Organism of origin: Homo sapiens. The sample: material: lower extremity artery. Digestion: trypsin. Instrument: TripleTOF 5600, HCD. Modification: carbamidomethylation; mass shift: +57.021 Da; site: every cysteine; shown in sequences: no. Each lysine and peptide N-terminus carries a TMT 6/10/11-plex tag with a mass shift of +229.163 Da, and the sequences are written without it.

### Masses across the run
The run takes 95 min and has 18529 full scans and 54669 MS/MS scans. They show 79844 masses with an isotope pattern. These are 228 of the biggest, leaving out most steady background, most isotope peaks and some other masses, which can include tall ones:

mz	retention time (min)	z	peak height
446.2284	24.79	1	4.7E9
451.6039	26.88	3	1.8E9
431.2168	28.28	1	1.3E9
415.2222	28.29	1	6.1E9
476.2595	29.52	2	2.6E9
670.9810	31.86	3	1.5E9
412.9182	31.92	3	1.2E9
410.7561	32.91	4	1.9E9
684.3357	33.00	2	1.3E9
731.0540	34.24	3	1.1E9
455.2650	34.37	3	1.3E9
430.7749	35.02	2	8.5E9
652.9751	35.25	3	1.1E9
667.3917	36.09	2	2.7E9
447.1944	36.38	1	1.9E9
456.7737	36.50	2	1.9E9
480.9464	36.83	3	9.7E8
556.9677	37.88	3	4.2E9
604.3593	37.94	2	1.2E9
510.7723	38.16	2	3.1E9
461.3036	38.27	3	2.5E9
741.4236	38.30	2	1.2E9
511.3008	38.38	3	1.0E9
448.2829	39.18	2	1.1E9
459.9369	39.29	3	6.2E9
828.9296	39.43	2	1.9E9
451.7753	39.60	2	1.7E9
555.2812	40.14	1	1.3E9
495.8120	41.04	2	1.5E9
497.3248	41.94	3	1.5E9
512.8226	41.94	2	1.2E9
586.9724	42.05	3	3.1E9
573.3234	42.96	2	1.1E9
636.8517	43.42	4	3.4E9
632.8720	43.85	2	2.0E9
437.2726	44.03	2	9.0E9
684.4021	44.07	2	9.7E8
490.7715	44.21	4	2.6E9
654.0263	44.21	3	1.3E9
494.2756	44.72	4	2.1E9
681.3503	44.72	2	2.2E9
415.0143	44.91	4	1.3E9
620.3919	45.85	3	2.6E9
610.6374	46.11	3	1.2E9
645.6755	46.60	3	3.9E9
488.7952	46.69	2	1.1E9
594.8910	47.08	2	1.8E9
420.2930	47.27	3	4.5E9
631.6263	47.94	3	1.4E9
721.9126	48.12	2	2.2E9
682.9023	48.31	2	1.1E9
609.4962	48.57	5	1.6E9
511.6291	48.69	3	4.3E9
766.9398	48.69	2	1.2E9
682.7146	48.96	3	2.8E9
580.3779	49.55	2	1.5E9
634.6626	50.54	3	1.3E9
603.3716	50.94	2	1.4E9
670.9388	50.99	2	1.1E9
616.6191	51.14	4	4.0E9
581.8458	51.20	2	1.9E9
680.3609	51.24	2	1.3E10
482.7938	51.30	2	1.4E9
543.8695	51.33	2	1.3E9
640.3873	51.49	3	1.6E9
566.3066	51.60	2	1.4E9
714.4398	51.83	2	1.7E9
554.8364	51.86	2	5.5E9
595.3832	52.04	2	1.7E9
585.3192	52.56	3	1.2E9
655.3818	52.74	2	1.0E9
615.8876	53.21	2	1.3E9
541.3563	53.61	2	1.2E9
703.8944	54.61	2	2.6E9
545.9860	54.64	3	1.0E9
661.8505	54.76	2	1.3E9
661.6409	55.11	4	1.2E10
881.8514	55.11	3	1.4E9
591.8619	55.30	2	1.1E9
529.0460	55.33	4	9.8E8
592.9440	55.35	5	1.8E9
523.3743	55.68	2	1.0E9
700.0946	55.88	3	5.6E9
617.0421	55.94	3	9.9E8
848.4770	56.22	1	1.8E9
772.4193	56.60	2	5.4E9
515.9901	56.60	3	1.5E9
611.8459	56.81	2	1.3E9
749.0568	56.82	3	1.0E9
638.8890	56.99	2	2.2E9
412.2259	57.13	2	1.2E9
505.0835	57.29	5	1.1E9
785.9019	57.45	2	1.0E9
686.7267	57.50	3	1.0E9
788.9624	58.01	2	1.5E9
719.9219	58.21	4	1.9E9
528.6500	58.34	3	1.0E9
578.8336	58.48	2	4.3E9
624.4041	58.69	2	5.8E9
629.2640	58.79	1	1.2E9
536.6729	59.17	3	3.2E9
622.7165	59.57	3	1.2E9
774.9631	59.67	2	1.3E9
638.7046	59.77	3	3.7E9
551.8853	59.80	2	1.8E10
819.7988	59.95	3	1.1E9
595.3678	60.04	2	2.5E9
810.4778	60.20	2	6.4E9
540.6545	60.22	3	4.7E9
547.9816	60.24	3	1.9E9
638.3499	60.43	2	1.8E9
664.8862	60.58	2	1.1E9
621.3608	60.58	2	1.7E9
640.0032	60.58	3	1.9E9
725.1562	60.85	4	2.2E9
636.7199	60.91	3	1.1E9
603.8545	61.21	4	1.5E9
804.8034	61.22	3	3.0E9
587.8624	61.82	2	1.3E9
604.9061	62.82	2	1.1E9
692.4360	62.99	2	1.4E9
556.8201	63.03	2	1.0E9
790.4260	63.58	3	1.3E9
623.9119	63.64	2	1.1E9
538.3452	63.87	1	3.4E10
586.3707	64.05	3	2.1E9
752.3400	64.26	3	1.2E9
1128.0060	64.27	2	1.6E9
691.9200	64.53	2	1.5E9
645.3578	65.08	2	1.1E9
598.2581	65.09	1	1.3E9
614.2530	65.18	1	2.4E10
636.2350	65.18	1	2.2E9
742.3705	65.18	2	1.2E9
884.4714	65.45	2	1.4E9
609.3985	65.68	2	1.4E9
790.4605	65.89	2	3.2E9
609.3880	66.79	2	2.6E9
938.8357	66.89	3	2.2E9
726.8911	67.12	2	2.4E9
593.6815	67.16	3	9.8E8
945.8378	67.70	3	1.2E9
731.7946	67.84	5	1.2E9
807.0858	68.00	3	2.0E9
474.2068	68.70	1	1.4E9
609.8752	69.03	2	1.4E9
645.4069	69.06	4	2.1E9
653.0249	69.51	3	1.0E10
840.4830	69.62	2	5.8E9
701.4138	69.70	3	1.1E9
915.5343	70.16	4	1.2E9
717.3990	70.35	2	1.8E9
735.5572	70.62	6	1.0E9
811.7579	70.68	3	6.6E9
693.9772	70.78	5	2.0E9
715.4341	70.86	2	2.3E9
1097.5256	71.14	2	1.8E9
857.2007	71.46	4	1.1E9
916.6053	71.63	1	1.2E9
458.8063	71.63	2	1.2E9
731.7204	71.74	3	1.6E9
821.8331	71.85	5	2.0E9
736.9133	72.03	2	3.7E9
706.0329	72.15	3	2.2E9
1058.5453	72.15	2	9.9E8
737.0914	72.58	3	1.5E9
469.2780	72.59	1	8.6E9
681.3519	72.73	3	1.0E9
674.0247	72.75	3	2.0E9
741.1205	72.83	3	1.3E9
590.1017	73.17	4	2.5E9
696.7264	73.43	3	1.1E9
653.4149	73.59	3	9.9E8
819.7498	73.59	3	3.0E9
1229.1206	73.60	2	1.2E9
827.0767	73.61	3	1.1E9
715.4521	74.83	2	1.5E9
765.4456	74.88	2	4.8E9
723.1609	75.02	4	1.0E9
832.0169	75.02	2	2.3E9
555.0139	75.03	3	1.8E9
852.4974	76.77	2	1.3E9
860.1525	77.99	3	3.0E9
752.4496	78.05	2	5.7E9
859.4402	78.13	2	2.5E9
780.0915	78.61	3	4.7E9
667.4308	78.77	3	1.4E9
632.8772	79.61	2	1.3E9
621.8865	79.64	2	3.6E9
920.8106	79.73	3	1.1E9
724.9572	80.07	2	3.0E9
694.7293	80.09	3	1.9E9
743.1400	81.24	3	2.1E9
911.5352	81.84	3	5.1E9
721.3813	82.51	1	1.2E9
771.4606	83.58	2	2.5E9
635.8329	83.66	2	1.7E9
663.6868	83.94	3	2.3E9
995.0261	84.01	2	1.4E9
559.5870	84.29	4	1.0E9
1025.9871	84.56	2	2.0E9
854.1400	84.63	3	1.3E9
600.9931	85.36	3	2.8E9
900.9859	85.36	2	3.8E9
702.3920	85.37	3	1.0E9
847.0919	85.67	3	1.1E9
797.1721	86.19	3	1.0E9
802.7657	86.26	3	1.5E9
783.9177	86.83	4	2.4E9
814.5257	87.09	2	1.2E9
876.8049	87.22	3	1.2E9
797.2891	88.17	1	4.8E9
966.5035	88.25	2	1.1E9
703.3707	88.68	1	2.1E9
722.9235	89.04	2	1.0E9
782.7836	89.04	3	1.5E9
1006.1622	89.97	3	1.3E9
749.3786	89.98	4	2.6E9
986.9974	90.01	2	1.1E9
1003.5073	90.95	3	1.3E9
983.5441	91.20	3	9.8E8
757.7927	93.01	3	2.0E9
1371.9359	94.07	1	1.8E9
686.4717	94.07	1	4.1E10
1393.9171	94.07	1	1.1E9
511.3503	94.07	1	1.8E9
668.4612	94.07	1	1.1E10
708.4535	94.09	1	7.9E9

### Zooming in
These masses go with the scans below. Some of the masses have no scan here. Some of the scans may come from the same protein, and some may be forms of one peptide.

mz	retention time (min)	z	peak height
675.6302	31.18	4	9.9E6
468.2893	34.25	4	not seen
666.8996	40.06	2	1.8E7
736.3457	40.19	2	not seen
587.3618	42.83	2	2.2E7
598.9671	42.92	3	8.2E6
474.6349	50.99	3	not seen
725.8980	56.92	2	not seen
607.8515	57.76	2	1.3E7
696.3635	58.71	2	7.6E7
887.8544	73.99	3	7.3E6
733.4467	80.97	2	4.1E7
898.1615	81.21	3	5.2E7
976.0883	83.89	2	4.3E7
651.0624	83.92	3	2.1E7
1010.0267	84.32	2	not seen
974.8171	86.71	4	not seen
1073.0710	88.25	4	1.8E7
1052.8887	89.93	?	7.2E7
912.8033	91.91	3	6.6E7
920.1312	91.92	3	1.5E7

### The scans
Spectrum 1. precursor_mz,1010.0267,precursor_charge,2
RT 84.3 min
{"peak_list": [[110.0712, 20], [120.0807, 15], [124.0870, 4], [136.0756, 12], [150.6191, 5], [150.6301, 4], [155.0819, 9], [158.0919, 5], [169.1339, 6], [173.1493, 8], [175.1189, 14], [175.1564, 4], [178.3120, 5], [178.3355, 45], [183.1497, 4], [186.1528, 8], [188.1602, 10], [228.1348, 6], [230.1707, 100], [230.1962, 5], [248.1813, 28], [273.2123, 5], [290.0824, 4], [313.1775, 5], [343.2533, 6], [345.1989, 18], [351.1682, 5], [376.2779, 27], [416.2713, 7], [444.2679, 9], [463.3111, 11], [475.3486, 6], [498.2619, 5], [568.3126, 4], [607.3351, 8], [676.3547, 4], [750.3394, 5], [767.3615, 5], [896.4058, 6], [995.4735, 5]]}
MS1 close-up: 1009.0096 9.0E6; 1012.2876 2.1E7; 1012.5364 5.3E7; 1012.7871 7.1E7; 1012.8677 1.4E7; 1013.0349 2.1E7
Interpretation: DVYCEVCEFLVK, probability 0.99
From: Prosaposin (PSAP, P07602)
Matched peaks: 376.2779 y(1); 475.3486 y(2); 345.1989 b(1); 444.2679 b(2); 607.3351 b(3); 767.3615 b(4); 896.4058 b(5); 995.4735 b(6); 416.2713 a(2); 120.0807 F immonium; 136.0756 Y immonium; 230.1707 whole tag

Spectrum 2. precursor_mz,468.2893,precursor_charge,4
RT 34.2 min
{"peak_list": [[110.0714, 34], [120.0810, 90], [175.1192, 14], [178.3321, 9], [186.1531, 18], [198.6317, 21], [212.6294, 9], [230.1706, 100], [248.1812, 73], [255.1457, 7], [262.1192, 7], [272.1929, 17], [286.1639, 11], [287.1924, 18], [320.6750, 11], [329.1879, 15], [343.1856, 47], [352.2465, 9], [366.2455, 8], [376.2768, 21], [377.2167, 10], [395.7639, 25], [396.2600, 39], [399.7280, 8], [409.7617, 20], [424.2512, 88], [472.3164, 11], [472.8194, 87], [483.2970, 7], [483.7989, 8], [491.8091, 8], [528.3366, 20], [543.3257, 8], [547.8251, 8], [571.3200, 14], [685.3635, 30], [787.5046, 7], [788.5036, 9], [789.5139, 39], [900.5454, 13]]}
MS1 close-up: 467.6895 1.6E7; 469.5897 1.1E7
Interpretation: GHFNIQPNKK, probability 0.99
From: NADH-cytochrome b5 reductase 1 (CYB5R1, Q9UHQ9)
Matched peaks: 376.2768 y(1); 472.8194 y(4) 2+; 287.1924 b(1); 424.2512 b(2); 212.6294 b(2) 2+; 571.3200 b(3); 286.1639 b(3) 2+; 685.3635 b(4); 343.1856 b(4) 2+; 399.7280 b(5) 2+; 528.3366 y(5)-NH3 2+; 396.2600 a(2); 543.3257 a(3); 262.1192 int. FN; 110.0714 H immonium; 120.0810 F immonium; 230.1706 whole tag

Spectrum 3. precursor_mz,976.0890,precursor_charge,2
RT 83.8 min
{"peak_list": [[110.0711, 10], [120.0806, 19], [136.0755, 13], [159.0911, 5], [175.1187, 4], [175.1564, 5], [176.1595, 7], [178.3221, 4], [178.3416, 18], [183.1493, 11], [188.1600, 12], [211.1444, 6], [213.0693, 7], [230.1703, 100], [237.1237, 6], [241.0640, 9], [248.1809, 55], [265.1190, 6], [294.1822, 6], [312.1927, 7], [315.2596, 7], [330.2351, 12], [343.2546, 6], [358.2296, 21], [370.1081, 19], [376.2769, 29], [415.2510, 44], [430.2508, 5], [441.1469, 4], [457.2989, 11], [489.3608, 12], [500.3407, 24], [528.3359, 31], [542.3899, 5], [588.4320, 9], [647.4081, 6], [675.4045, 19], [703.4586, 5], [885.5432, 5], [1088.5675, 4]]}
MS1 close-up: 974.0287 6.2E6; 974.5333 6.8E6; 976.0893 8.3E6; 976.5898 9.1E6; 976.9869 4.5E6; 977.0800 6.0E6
Interpretation: QGIFPITYVDVIK, probability 0.99
From: Sorbin and SH3 domain-containing protein 1 (SORBS1, Q9BX66)
Matched peaks: 376.2769 y(1); 489.3608 y(2); 588.4320 y(3); 703.4586 y(4); 358.2296 b(1); 415.2510 b(2); 528.3359 b(3); 675.4045 b(4); 885.5432 b(6); 330.2351 a(1); 500.3407 a(3); 647.4081 a(4); 183.1493 int. PI-CO; 211.1444 int. PI; 237.1237 int. TY-CO; 265.1190 int. TY; 294.1822 int. PIT-H2O; 312.1927 int. PIT; 120.0806 F immonium; 136.0755 Y immonium; 230.1703 whole tag

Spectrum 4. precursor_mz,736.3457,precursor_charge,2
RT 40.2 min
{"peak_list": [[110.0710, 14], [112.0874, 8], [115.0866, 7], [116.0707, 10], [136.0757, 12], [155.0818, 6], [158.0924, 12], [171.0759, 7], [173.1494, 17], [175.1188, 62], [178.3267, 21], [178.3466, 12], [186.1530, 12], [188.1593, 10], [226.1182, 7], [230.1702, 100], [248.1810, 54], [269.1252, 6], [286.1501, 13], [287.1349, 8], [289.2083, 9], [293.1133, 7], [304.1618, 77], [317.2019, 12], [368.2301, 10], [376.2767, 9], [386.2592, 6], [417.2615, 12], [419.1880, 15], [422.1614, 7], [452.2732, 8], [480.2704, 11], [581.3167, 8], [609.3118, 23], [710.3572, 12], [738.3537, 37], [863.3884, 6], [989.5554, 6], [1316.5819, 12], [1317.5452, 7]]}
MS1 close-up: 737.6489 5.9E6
Interpretation: SYEEISDDER, probability 0.99
From: Myomesin-2 (MYOM2, P54296)
Matched peaks: 175.1188 y(1); 304.1618 y(2); 419.1880 y(3); 863.3884 y(7); 317.2019 b(1); 480.2704 b(2); 609.3118 b(3); 738.3537 b(4); 158.0924 y(1)-NH3; 286.1501 y(2)-H2O; 287.1349 y(2)-NH3; 289.2083 a(1); 452.2732 a(2); 581.3167 a(3); 710.3572 a(4); 293.1133 int. YE; 112.0874 R-NH3 immonium; 136.0757 Y immonium; 230.1702 whole tag

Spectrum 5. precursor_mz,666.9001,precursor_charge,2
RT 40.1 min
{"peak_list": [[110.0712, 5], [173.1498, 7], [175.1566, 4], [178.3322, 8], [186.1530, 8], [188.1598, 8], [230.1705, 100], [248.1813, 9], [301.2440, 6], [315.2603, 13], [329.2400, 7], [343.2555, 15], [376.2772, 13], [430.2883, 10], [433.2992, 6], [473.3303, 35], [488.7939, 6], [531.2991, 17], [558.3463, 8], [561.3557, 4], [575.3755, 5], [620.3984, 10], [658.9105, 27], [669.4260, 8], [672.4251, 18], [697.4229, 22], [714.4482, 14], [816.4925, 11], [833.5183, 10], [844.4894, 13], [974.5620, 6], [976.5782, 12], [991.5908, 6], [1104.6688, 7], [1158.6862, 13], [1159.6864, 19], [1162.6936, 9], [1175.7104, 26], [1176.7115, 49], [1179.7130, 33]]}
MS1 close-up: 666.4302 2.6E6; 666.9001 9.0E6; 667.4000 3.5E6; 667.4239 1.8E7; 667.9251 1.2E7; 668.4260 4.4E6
Interpretation: VSDLQQGK, probability 0.90
From: Myomesin-2 (MYOM2, P54296)
Matched peaks: 376.2772 y(1); 433.2992 y(2); 561.3557 y(3); 329.2400 b(1); 531.2991 b(3); 301.2440 a(1); 230.1705 whole tag

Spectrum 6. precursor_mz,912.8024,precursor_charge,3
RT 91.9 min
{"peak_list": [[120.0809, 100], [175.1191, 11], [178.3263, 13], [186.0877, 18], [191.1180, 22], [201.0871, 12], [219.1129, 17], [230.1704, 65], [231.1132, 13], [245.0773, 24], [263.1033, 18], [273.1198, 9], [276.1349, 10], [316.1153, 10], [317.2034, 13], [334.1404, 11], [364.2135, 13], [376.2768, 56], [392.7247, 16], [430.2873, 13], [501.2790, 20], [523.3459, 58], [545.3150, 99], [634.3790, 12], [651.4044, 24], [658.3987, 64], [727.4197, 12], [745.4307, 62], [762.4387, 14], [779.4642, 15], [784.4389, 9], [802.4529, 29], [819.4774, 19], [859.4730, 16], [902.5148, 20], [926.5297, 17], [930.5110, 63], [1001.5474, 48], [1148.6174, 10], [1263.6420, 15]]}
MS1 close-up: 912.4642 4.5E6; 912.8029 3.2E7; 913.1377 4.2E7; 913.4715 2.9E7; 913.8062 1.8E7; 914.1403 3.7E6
Interpretation: SLDLSGQAFDEAFAEFQQFK, probability 0.99
From: Myomesin-2 (MYOM2, P54296)
Matched peaks: 376.2768 y(1); 523.3459 y(2); 651.4044 y(3); 779.4642 y(4); 926.5297 y(5); 317.2034 b(1); 430.2873 b(2); 545.3150 b(3); 658.3987 b(4); 745.4307 b(5); 802.4529 b(6); 930.5110 b(7); 1001.5474 b(8); 1148.6174 b(9); 1263.6420 b(10); 634.3790 y(3)-NH3; 762.4387 y(4)-NH3; 727.4197 b(5)-H2O; 784.4389 b(6)-H2O; 902.5148 a(7); 186.0877 int. GQ; 191.1180 int. AF-CO; 201.0871 int. EA; 219.1129 int. AF; 245.0773 int. DE; 263.1033 int. FD; 273.1198 int. SGQ; 276.1349 int. FQ; 316.1153 int. DEA; 334.1404 int. AFD; 120.0809 F immonium; 230.1704 whole tag

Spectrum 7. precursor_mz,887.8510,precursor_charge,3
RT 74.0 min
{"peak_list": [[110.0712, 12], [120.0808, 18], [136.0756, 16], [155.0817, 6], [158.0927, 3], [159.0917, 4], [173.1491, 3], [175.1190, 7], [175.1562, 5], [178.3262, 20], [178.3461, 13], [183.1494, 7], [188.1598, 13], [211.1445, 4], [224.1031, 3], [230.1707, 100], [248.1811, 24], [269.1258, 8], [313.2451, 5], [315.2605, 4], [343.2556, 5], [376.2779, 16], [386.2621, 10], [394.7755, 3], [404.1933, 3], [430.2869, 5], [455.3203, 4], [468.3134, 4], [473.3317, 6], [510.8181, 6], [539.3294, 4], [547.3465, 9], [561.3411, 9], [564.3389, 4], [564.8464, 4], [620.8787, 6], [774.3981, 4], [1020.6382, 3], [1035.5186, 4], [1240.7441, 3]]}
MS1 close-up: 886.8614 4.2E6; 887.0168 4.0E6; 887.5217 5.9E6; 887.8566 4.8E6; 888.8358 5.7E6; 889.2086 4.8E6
Interpretation: TKQFGTFPGN(deam)YVKPLYL, probability 0.25; ISLHSPRVQSTIPQPM(ox)IIRSR, probability 0.15; TKQFGTFPGNYVKPLYL as its M+1 isotope, probability 0.15
From: Sorbin and SH3 domain-containing protein 1 (SORBS1, Q9BX66), if the peptide is right
Matched peaks, assuming the first: 1020.6382 b(5); 510.8181 b(5) 2+; 561.3411 b(6) 2+; 120.0808 F immonium; 136.0756 Y immonium; 230.1707 whole tag

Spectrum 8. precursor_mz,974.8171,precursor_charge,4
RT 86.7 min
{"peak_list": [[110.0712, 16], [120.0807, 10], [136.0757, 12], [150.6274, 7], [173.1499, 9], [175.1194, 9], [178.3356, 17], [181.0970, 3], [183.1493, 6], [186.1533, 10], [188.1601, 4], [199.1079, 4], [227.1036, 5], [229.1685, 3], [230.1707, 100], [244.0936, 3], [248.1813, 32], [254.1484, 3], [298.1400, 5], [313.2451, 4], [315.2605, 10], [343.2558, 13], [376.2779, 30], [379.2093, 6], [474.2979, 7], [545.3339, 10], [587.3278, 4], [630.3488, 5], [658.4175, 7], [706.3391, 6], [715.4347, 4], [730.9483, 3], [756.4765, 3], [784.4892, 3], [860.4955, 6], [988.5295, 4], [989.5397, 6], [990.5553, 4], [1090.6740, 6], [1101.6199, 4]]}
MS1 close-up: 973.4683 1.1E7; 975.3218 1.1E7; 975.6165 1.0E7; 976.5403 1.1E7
Interpretation: LMALSNEIKN(deam)PTIPLKSELAYEIFDK as its M+1 isotope, probability 0.60; LMALSNEIKNPTIPLKSELAYEIFDK as its M+2 isotope, probability 0.30
From: Myomesin-2 (MYOM2, P54296)
Matched peaks, assuming the first: 376.2779 y(1); 343.2558 b(1); 474.2979 b(2); 545.3339 b(3); 658.4175 b(4); 988.5295 b(7); 1101.6199 b(8); 315.2605 a(1); 120.0807 F immonium; 136.0757 Y immonium; 230.1707 whole tag; 989.5397 b(7) 13C

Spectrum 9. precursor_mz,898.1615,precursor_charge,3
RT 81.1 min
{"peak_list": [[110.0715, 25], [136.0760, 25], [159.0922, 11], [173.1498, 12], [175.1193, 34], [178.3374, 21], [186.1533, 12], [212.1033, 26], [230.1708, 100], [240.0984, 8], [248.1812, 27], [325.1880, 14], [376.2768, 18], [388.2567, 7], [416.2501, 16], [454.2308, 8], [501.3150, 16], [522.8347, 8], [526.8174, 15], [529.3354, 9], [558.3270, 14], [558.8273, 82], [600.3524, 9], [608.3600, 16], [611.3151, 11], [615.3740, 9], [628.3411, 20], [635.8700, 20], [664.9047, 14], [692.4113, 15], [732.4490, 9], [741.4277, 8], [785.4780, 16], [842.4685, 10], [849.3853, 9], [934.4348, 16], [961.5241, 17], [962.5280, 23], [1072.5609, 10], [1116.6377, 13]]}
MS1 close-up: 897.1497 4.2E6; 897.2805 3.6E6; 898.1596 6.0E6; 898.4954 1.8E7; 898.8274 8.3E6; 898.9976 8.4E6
Interpretation: WLKDDVLYETETLPNLER, probability 0.99
From: Myomesin-2 (MYOM2, P54296)
Matched peaks: 175.1193 y(1); 628.3411 y(5); 741.4277 y(6); 842.4685 y(7); 1072.5609 y(9); 416.2501 b(1); 529.3354 b(2); 501.3150 b(4) 2+; 1116.6377 b(5); 558.8273 b(5) 2+; 608.3600 b(6) 2+; 664.9047 b(7) 2+; 611.3151 y(5)-NH3; 388.2567 a(1); 212.1033 int. PN; 325.1880 int. LPN; 454.2308 int. PNLE; 136.0760 Y immonium; 159.0922 W immonium; 230.1708 whole tag

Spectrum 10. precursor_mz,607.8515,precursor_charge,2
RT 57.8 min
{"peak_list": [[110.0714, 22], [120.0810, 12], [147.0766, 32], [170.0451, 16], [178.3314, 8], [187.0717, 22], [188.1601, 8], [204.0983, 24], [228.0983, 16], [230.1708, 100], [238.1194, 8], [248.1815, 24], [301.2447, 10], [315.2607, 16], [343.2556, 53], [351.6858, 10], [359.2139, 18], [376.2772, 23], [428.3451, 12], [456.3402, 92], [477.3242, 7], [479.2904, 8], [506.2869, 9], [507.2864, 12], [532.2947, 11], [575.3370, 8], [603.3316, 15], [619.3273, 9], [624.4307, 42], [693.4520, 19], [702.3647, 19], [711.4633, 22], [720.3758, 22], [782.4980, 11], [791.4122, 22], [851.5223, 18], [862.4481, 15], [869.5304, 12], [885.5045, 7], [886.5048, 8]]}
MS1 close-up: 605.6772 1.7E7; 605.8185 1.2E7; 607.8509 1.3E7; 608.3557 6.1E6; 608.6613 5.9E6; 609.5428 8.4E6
Interpretation: LIPASASAAGQ, probability 0.99
From: Myomesin-2 (MYOM2, P54296)
Matched peaks: 147.0766 y(1); 204.0983 y(2); 343.2556 b(1); 456.3402 b(2); 624.4307 b(4); 711.4633 b(5); 782.4980 b(6); 869.5304 b(7); 187.0717 y(2)-NH3; 693.4520 b(5)-H2O; 851.5223 b(7)-H2O; 315.2607 a(1); 428.3451 a(2); 230.1708 whole tag

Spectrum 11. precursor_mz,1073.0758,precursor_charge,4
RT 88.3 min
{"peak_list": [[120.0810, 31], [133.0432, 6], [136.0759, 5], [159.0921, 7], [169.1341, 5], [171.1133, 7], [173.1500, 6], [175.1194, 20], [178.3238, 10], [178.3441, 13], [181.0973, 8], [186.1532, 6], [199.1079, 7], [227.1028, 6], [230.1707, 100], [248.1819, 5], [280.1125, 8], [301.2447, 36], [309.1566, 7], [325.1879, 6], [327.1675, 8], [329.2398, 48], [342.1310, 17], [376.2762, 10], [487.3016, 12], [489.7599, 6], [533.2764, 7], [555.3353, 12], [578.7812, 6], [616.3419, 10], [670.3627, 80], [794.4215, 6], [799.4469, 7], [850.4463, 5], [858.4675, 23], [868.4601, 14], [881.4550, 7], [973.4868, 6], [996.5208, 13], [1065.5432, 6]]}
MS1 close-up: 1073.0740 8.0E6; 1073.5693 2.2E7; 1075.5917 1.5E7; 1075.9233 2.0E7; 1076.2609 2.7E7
Interpretation: VPEDPTQCFLLFANQTEKDIILREDLEELQAR, probability 0.90
From: NADH-cytochrome b5 reductase 1 (CYB5R1, Q9UHQ9)
Matched peaks: 175.1194 y(1); 487.3016 y(4); 616.3419 y(5); 858.4675 y(7); 973.4868 y(8); 799.4469 y(13) 2+; 329.2398 b(1); 555.3353 b(3); 670.3627 b(4); 868.4601 b(6); 996.5208 b(7); 850.4463 b(6)-H2O; 301.2447 a(1); 171.1133 int. PT-CO; 181.0973 int. PT-H2O; 199.1079 int. PT; 227.1028 int. PE; 309.1566 int. PTQ-H2O; 327.1675 int. PTQ; 342.1310 int. PED; 120.0810 F immonium; 133.0432 C(cam) immonium; 230.1707 whole tag

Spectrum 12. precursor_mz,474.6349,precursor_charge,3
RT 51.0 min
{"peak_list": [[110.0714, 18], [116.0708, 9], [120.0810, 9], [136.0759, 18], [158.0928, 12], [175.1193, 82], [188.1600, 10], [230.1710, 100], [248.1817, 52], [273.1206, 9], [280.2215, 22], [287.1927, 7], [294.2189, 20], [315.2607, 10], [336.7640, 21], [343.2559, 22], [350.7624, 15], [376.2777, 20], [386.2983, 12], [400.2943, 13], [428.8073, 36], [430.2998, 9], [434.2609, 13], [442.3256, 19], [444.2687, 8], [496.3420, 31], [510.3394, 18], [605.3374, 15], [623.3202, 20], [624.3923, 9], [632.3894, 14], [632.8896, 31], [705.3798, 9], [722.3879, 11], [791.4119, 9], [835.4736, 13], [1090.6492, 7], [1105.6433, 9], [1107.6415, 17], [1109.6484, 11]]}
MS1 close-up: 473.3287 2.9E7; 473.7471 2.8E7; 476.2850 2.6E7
Interpretation: KLVGYLDR, probability 0.99
From: Prosaposin (PSAP, P07602)
Matched peaks: 175.1193 y(1); 623.3202 y(5); 722.3879 y(6); 835.4736 y(7); 294.2189 b(1) 2+; 350.7624 b(2) 2+; 400.2943 b(3) 2+; 428.8073 b(4) 2+; 510.3394 b(5) 2+; 624.3923 b(7) 2+; 158.0928 y(1)-NH3; 273.1206 y(2)-NH3; 136.0759 Y immonium; 230.1710 whole tag

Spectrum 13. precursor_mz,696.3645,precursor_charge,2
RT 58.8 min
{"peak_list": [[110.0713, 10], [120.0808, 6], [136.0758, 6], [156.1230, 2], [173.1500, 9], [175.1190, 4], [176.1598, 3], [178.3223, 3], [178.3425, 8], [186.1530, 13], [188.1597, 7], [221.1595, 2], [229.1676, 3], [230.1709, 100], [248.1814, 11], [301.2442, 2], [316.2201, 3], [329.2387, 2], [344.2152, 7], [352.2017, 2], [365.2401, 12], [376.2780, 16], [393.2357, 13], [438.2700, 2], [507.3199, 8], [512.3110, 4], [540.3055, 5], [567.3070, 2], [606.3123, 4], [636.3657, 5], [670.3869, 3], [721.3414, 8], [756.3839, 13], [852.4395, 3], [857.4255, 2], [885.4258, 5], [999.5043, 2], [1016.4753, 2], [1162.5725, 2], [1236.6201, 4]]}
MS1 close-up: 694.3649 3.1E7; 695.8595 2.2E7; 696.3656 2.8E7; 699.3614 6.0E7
Interpretation: YFTDEMK, probability 0.90
From: Myomesin-2 (MYOM2, P54296)
Matched peaks: 376.2780 y(1); 507.3199 y(2); 636.3657 y(3); 852.4395 y(5); 999.5043 y(6); 393.2357 b(1); 540.3055 b(2); 756.3839 b(4); 885.4258 b(5); 1016.4753 b(6); 365.2401 a(1); 512.3110 a(2); 857.4255 a(5); 120.0808 F immonium; 136.0758 Y immonium; 230.1709 whole tag

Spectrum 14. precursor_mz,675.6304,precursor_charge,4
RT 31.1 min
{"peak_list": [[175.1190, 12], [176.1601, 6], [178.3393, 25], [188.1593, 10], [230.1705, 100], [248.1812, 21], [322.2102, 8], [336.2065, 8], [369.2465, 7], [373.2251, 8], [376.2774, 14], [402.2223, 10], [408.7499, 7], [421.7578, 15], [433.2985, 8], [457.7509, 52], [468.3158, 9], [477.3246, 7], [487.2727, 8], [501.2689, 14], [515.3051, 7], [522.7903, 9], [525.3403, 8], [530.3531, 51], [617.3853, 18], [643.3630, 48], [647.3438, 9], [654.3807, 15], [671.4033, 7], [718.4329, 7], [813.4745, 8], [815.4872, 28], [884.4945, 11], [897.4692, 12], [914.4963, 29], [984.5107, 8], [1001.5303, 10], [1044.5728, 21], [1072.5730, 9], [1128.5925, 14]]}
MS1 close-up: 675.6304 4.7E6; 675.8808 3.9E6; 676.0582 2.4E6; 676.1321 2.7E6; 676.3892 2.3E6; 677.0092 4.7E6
Interpretation: RVGEQDSAPTQEKPTSPGK, probability 0.99
From: Sorbin and SH3 domain-containing protein 1 (SORBS1, Q9BX66)
Matched peaks: 376.2774 y(1); 433.2985 y(2); 530.3531 y(3); 617.3853 y(4); 718.4329 y(5); 815.4872 y(6); 671.4033 b(4); 336.2065 b(4) 2+; 914.4963 b(6); 457.7509 b(6) 2+; 1001.5303 b(7); 501.2689 b(7) 2+; 1072.5730 b(8); 468.3158 b(2)-NH3; 525.3403 b(3)-NH3; 654.3807 b(4)-NH3; 897.4692 b(6)-NH3; 984.5107 b(7)-NH3; 1044.5728 a(8); 813.4745 int. PTQEK; 230.1705 whole tag

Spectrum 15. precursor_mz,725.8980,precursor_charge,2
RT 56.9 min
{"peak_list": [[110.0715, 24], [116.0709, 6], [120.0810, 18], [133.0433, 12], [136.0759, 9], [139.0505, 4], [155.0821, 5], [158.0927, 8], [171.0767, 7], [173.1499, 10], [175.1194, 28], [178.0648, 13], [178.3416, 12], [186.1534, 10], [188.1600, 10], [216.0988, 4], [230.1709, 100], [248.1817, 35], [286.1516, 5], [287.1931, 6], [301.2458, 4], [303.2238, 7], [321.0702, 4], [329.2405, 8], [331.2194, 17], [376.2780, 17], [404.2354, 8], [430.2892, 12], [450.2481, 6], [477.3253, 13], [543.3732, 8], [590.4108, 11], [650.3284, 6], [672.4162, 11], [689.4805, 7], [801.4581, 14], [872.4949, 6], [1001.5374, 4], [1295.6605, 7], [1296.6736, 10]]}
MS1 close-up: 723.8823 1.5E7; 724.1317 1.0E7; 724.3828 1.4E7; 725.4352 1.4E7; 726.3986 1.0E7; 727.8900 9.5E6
Interpretation: TVLEEAEFQR, probability 0.90
From: Myomesin-2 (MYOM2, P54296)
Matched peaks: 175.1194 y(1); 450.2481 y(3); 650.3284 y(5); 331.2194 b(1); 430.2892 b(2); 543.3732 b(3); 672.4162 b(4); 801.4581 b(5); 872.4949 b(6); 1001.5374 b(7); 158.0927 y(1)-NH3; 286.1516 y(2)-NH3; 303.2238 a(1); 120.0810 F immonium; 230.1709 whole tag

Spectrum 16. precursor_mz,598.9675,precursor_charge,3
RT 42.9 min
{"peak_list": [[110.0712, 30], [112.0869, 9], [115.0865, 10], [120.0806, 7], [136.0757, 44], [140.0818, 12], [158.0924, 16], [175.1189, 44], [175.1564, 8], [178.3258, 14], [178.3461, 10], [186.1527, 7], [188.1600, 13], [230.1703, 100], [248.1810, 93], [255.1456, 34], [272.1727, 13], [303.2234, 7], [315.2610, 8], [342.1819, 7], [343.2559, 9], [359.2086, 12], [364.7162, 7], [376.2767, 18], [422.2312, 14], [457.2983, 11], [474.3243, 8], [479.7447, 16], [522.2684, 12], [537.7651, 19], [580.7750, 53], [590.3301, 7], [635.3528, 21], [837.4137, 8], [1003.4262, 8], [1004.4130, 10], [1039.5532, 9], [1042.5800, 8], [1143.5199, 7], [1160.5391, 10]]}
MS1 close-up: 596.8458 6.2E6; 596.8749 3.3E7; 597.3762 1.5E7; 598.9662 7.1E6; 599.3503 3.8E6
Interpretation: LNRDDDSDLYSPR, probability 0.99
From: a variant or close relative of Sorbin and SH3 domain-containing protein 1 (SORBS1, Q9BX66)
Matched peaks: 175.1189 y(1); 272.1727 y(2); 359.2086 y(3); 522.2684 y(4); 635.3528 y(5); 837.4137 y(7); 343.2559 b(1); 457.2983 b(2); 364.7162 b(4) 2+; 422.2312 b(5) 2+; 479.7447 b(6) 2+; 1160.5391 b(8); 580.7750 b(8) 2+; 158.0924 y(1)-NH3; 255.1456 y(2)-NH3; 342.1819 y(3)-NH3; 1143.5199 b(8)-NH3; 315.2610 a(1); 112.0869 R-NH3 immonium; 136.0757 Y immonium; 230.1703 whole tag

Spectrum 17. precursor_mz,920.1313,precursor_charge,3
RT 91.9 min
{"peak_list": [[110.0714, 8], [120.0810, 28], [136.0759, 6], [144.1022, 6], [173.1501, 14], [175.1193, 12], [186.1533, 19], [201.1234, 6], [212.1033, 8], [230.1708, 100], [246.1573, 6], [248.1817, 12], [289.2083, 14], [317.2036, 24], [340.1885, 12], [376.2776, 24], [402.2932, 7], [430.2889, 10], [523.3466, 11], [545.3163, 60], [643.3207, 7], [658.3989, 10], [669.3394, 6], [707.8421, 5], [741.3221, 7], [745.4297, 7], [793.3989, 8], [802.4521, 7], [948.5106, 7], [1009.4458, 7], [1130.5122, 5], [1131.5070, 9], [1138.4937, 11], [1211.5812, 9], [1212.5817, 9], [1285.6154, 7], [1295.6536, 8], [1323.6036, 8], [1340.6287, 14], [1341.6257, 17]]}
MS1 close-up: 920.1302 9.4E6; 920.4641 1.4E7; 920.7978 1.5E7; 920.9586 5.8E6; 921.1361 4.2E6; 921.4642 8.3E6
Interpretation: SLDLSGQAFDEAFAEFQQFK with a sodium ion in place of a proton (+21.982 Da); the site is not settled, probability 0.40
From: Myomesin-2 (MYOM2, P54296), if the peptide is right
Matched peaks: 376.2776 y(1); 523.3466 y(2); 1295.6536 y(8); 317.2036 b(1); 430.2889 b(2); 545.3163 b(3); 658.3989 b(4); 745.4297 b(5); 802.4521 b(6); 1212.5817 y(19)-H2O 2+; 289.2083 a(1); 402.2932 a(2); 120.0810 F immonium; 230.1708 whole tag

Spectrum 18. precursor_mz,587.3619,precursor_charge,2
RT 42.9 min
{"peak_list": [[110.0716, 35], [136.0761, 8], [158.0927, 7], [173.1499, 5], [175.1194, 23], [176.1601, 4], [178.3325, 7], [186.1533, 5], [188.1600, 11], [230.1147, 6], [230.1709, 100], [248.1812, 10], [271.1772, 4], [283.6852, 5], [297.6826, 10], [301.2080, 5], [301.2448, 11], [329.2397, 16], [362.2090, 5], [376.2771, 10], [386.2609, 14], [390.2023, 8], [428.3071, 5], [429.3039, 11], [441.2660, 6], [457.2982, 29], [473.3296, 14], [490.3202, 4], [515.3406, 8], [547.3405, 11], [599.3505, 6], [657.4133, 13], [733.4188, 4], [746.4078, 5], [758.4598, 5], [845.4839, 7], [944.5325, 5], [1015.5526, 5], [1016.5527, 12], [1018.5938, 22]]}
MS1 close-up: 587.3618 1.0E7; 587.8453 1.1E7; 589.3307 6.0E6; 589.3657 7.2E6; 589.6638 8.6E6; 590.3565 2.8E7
Interpretation: VVSAATQLR, probability 0.99
From: Reticulon-2 (RTN2, O75298)
Matched peaks: 175.1194 y(1); 746.4078 y(7); 845.4839 y(8); 329.2397 b(1); 428.3071 b(2); 515.3406 b(3); 657.4133 b(5); 758.4598 b(6); 158.0927 y(1)-NH3; 271.1772 y(2)-NH3; 301.2448 a(1); 230.1147 int. SAA; 230.1709 whole tag

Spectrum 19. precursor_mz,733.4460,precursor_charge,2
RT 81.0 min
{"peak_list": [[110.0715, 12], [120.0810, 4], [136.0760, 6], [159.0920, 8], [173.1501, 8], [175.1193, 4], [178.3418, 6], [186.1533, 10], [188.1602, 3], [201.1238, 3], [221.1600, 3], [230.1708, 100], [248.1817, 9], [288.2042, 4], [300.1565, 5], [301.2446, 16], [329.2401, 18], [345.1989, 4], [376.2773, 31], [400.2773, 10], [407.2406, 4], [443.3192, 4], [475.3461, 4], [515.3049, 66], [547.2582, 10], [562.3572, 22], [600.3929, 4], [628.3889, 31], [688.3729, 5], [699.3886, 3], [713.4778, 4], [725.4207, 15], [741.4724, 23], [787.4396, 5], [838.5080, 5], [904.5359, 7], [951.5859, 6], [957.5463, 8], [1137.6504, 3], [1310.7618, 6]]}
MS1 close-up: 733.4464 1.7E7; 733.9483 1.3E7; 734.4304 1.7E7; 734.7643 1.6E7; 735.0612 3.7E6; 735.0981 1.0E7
Interpretation: VADLLYWK, probability 0.99
From: Reticulon-2 (RTN2, O75298)
Matched peaks: 376.2773 y(1); 562.3572 y(2); 725.4207 y(3); 838.5080 y(4); 951.5859 y(5); 1137.6504 y(7); 329.2401 b(1); 400.2773 b(2); 515.3049 b(3); 628.3889 b(4); 741.4724 b(5); 904.5359 b(6); 301.2446 a(1); 600.3929 a(4); 713.4778 a(5); 300.1565 int. ADL; 136.0760 Y immonium; 159.0920 W immonium; 230.1708 whole tag

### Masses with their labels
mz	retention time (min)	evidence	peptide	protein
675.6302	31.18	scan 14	RVGEQDSAPTQEKPTSPGK	SORBS1
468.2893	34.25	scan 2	GHFNIQPNKK	CYB5R1
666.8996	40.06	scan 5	VSDLQQGK	MYOM2
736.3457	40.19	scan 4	SYEEISDDER	MYOM2
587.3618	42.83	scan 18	VVSAATQLR	RTN2
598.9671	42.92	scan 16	LNRDDDSDLYSPR	a variant or close relative of SORBS1
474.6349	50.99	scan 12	KLVGYLDR	PSAP
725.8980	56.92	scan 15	TVLEEAEFQR	MYOM2
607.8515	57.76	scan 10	LIPASASAAGQ	MYOM2
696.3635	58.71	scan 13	YFTDEMK	MYOM2
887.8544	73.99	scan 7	TKQFGTFPGN(deam)YVKPLYL (only a guess)	SORBS1, if the peptide is right
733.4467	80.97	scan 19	VADLLYWK	RTN2
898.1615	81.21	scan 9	WLKDDVLYETETLPNLER	MYOM2
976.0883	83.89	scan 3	QGIFPITYVDVIK	SORBS1
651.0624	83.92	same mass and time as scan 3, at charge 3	QGIFPITYVDVIK	SORBS1
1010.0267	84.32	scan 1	DVYCEVCEFLVK	PSAP
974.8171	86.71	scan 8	LMALSNEIKN(deam)PTIPLKSELAYEIFDK as its M+1 isotope (uncertain)	MYOM2
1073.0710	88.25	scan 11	VPEDPTQCFLLFANQTEKDIILREDLEELQAR	CYB5R1
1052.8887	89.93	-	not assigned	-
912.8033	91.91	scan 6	SLDLSGQAFDEAFAEFQQFK	MYOM2
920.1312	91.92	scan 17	SLDLSGQAFDEAFAEFQQFK plus a sodium ion in place of a proton (+21.982 Da), site not determined (only a guess)	MYOM2, if the peptide is right

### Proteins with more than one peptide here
- Scans 1 and 12: 2 peptides of Prosaposin (PSAP, P07602). These scans cover residues 312-323 and 414-421 of its 524 residues.
- Scans 2 and 11: 2 peptides of NADH-cytochrome b5 reductase 1 (CYB5R1, Q9UHQ9). These scans cover residues 159-168 and 201-232 of its 305 residues.
- Scans 3, 14 and 16: 3 peptides of Sorbin and SH3 domain-containing protein 1 (SORBS1, Q9BX66) or of its close relatives. Scan 7 may belong here too.
- Scans 4, 5, 6, 8, 9, 10, 13 and 15: 8 peptides of Myomesin-2 (MYOM2, P54296). These scans cover residues 874-881, 946-955, 1004-1029, 1112-1121, 1163-1180, 1255-1261, 1315-1334 and 1455-1465 of its 1465 residues. Scan 17 may belong here too.
- Scans 18 and 19: 2 peptides of Reticulon-2 (RTN2, O75298). These scans cover residues 345-352 and 439-447 of its 545 residues.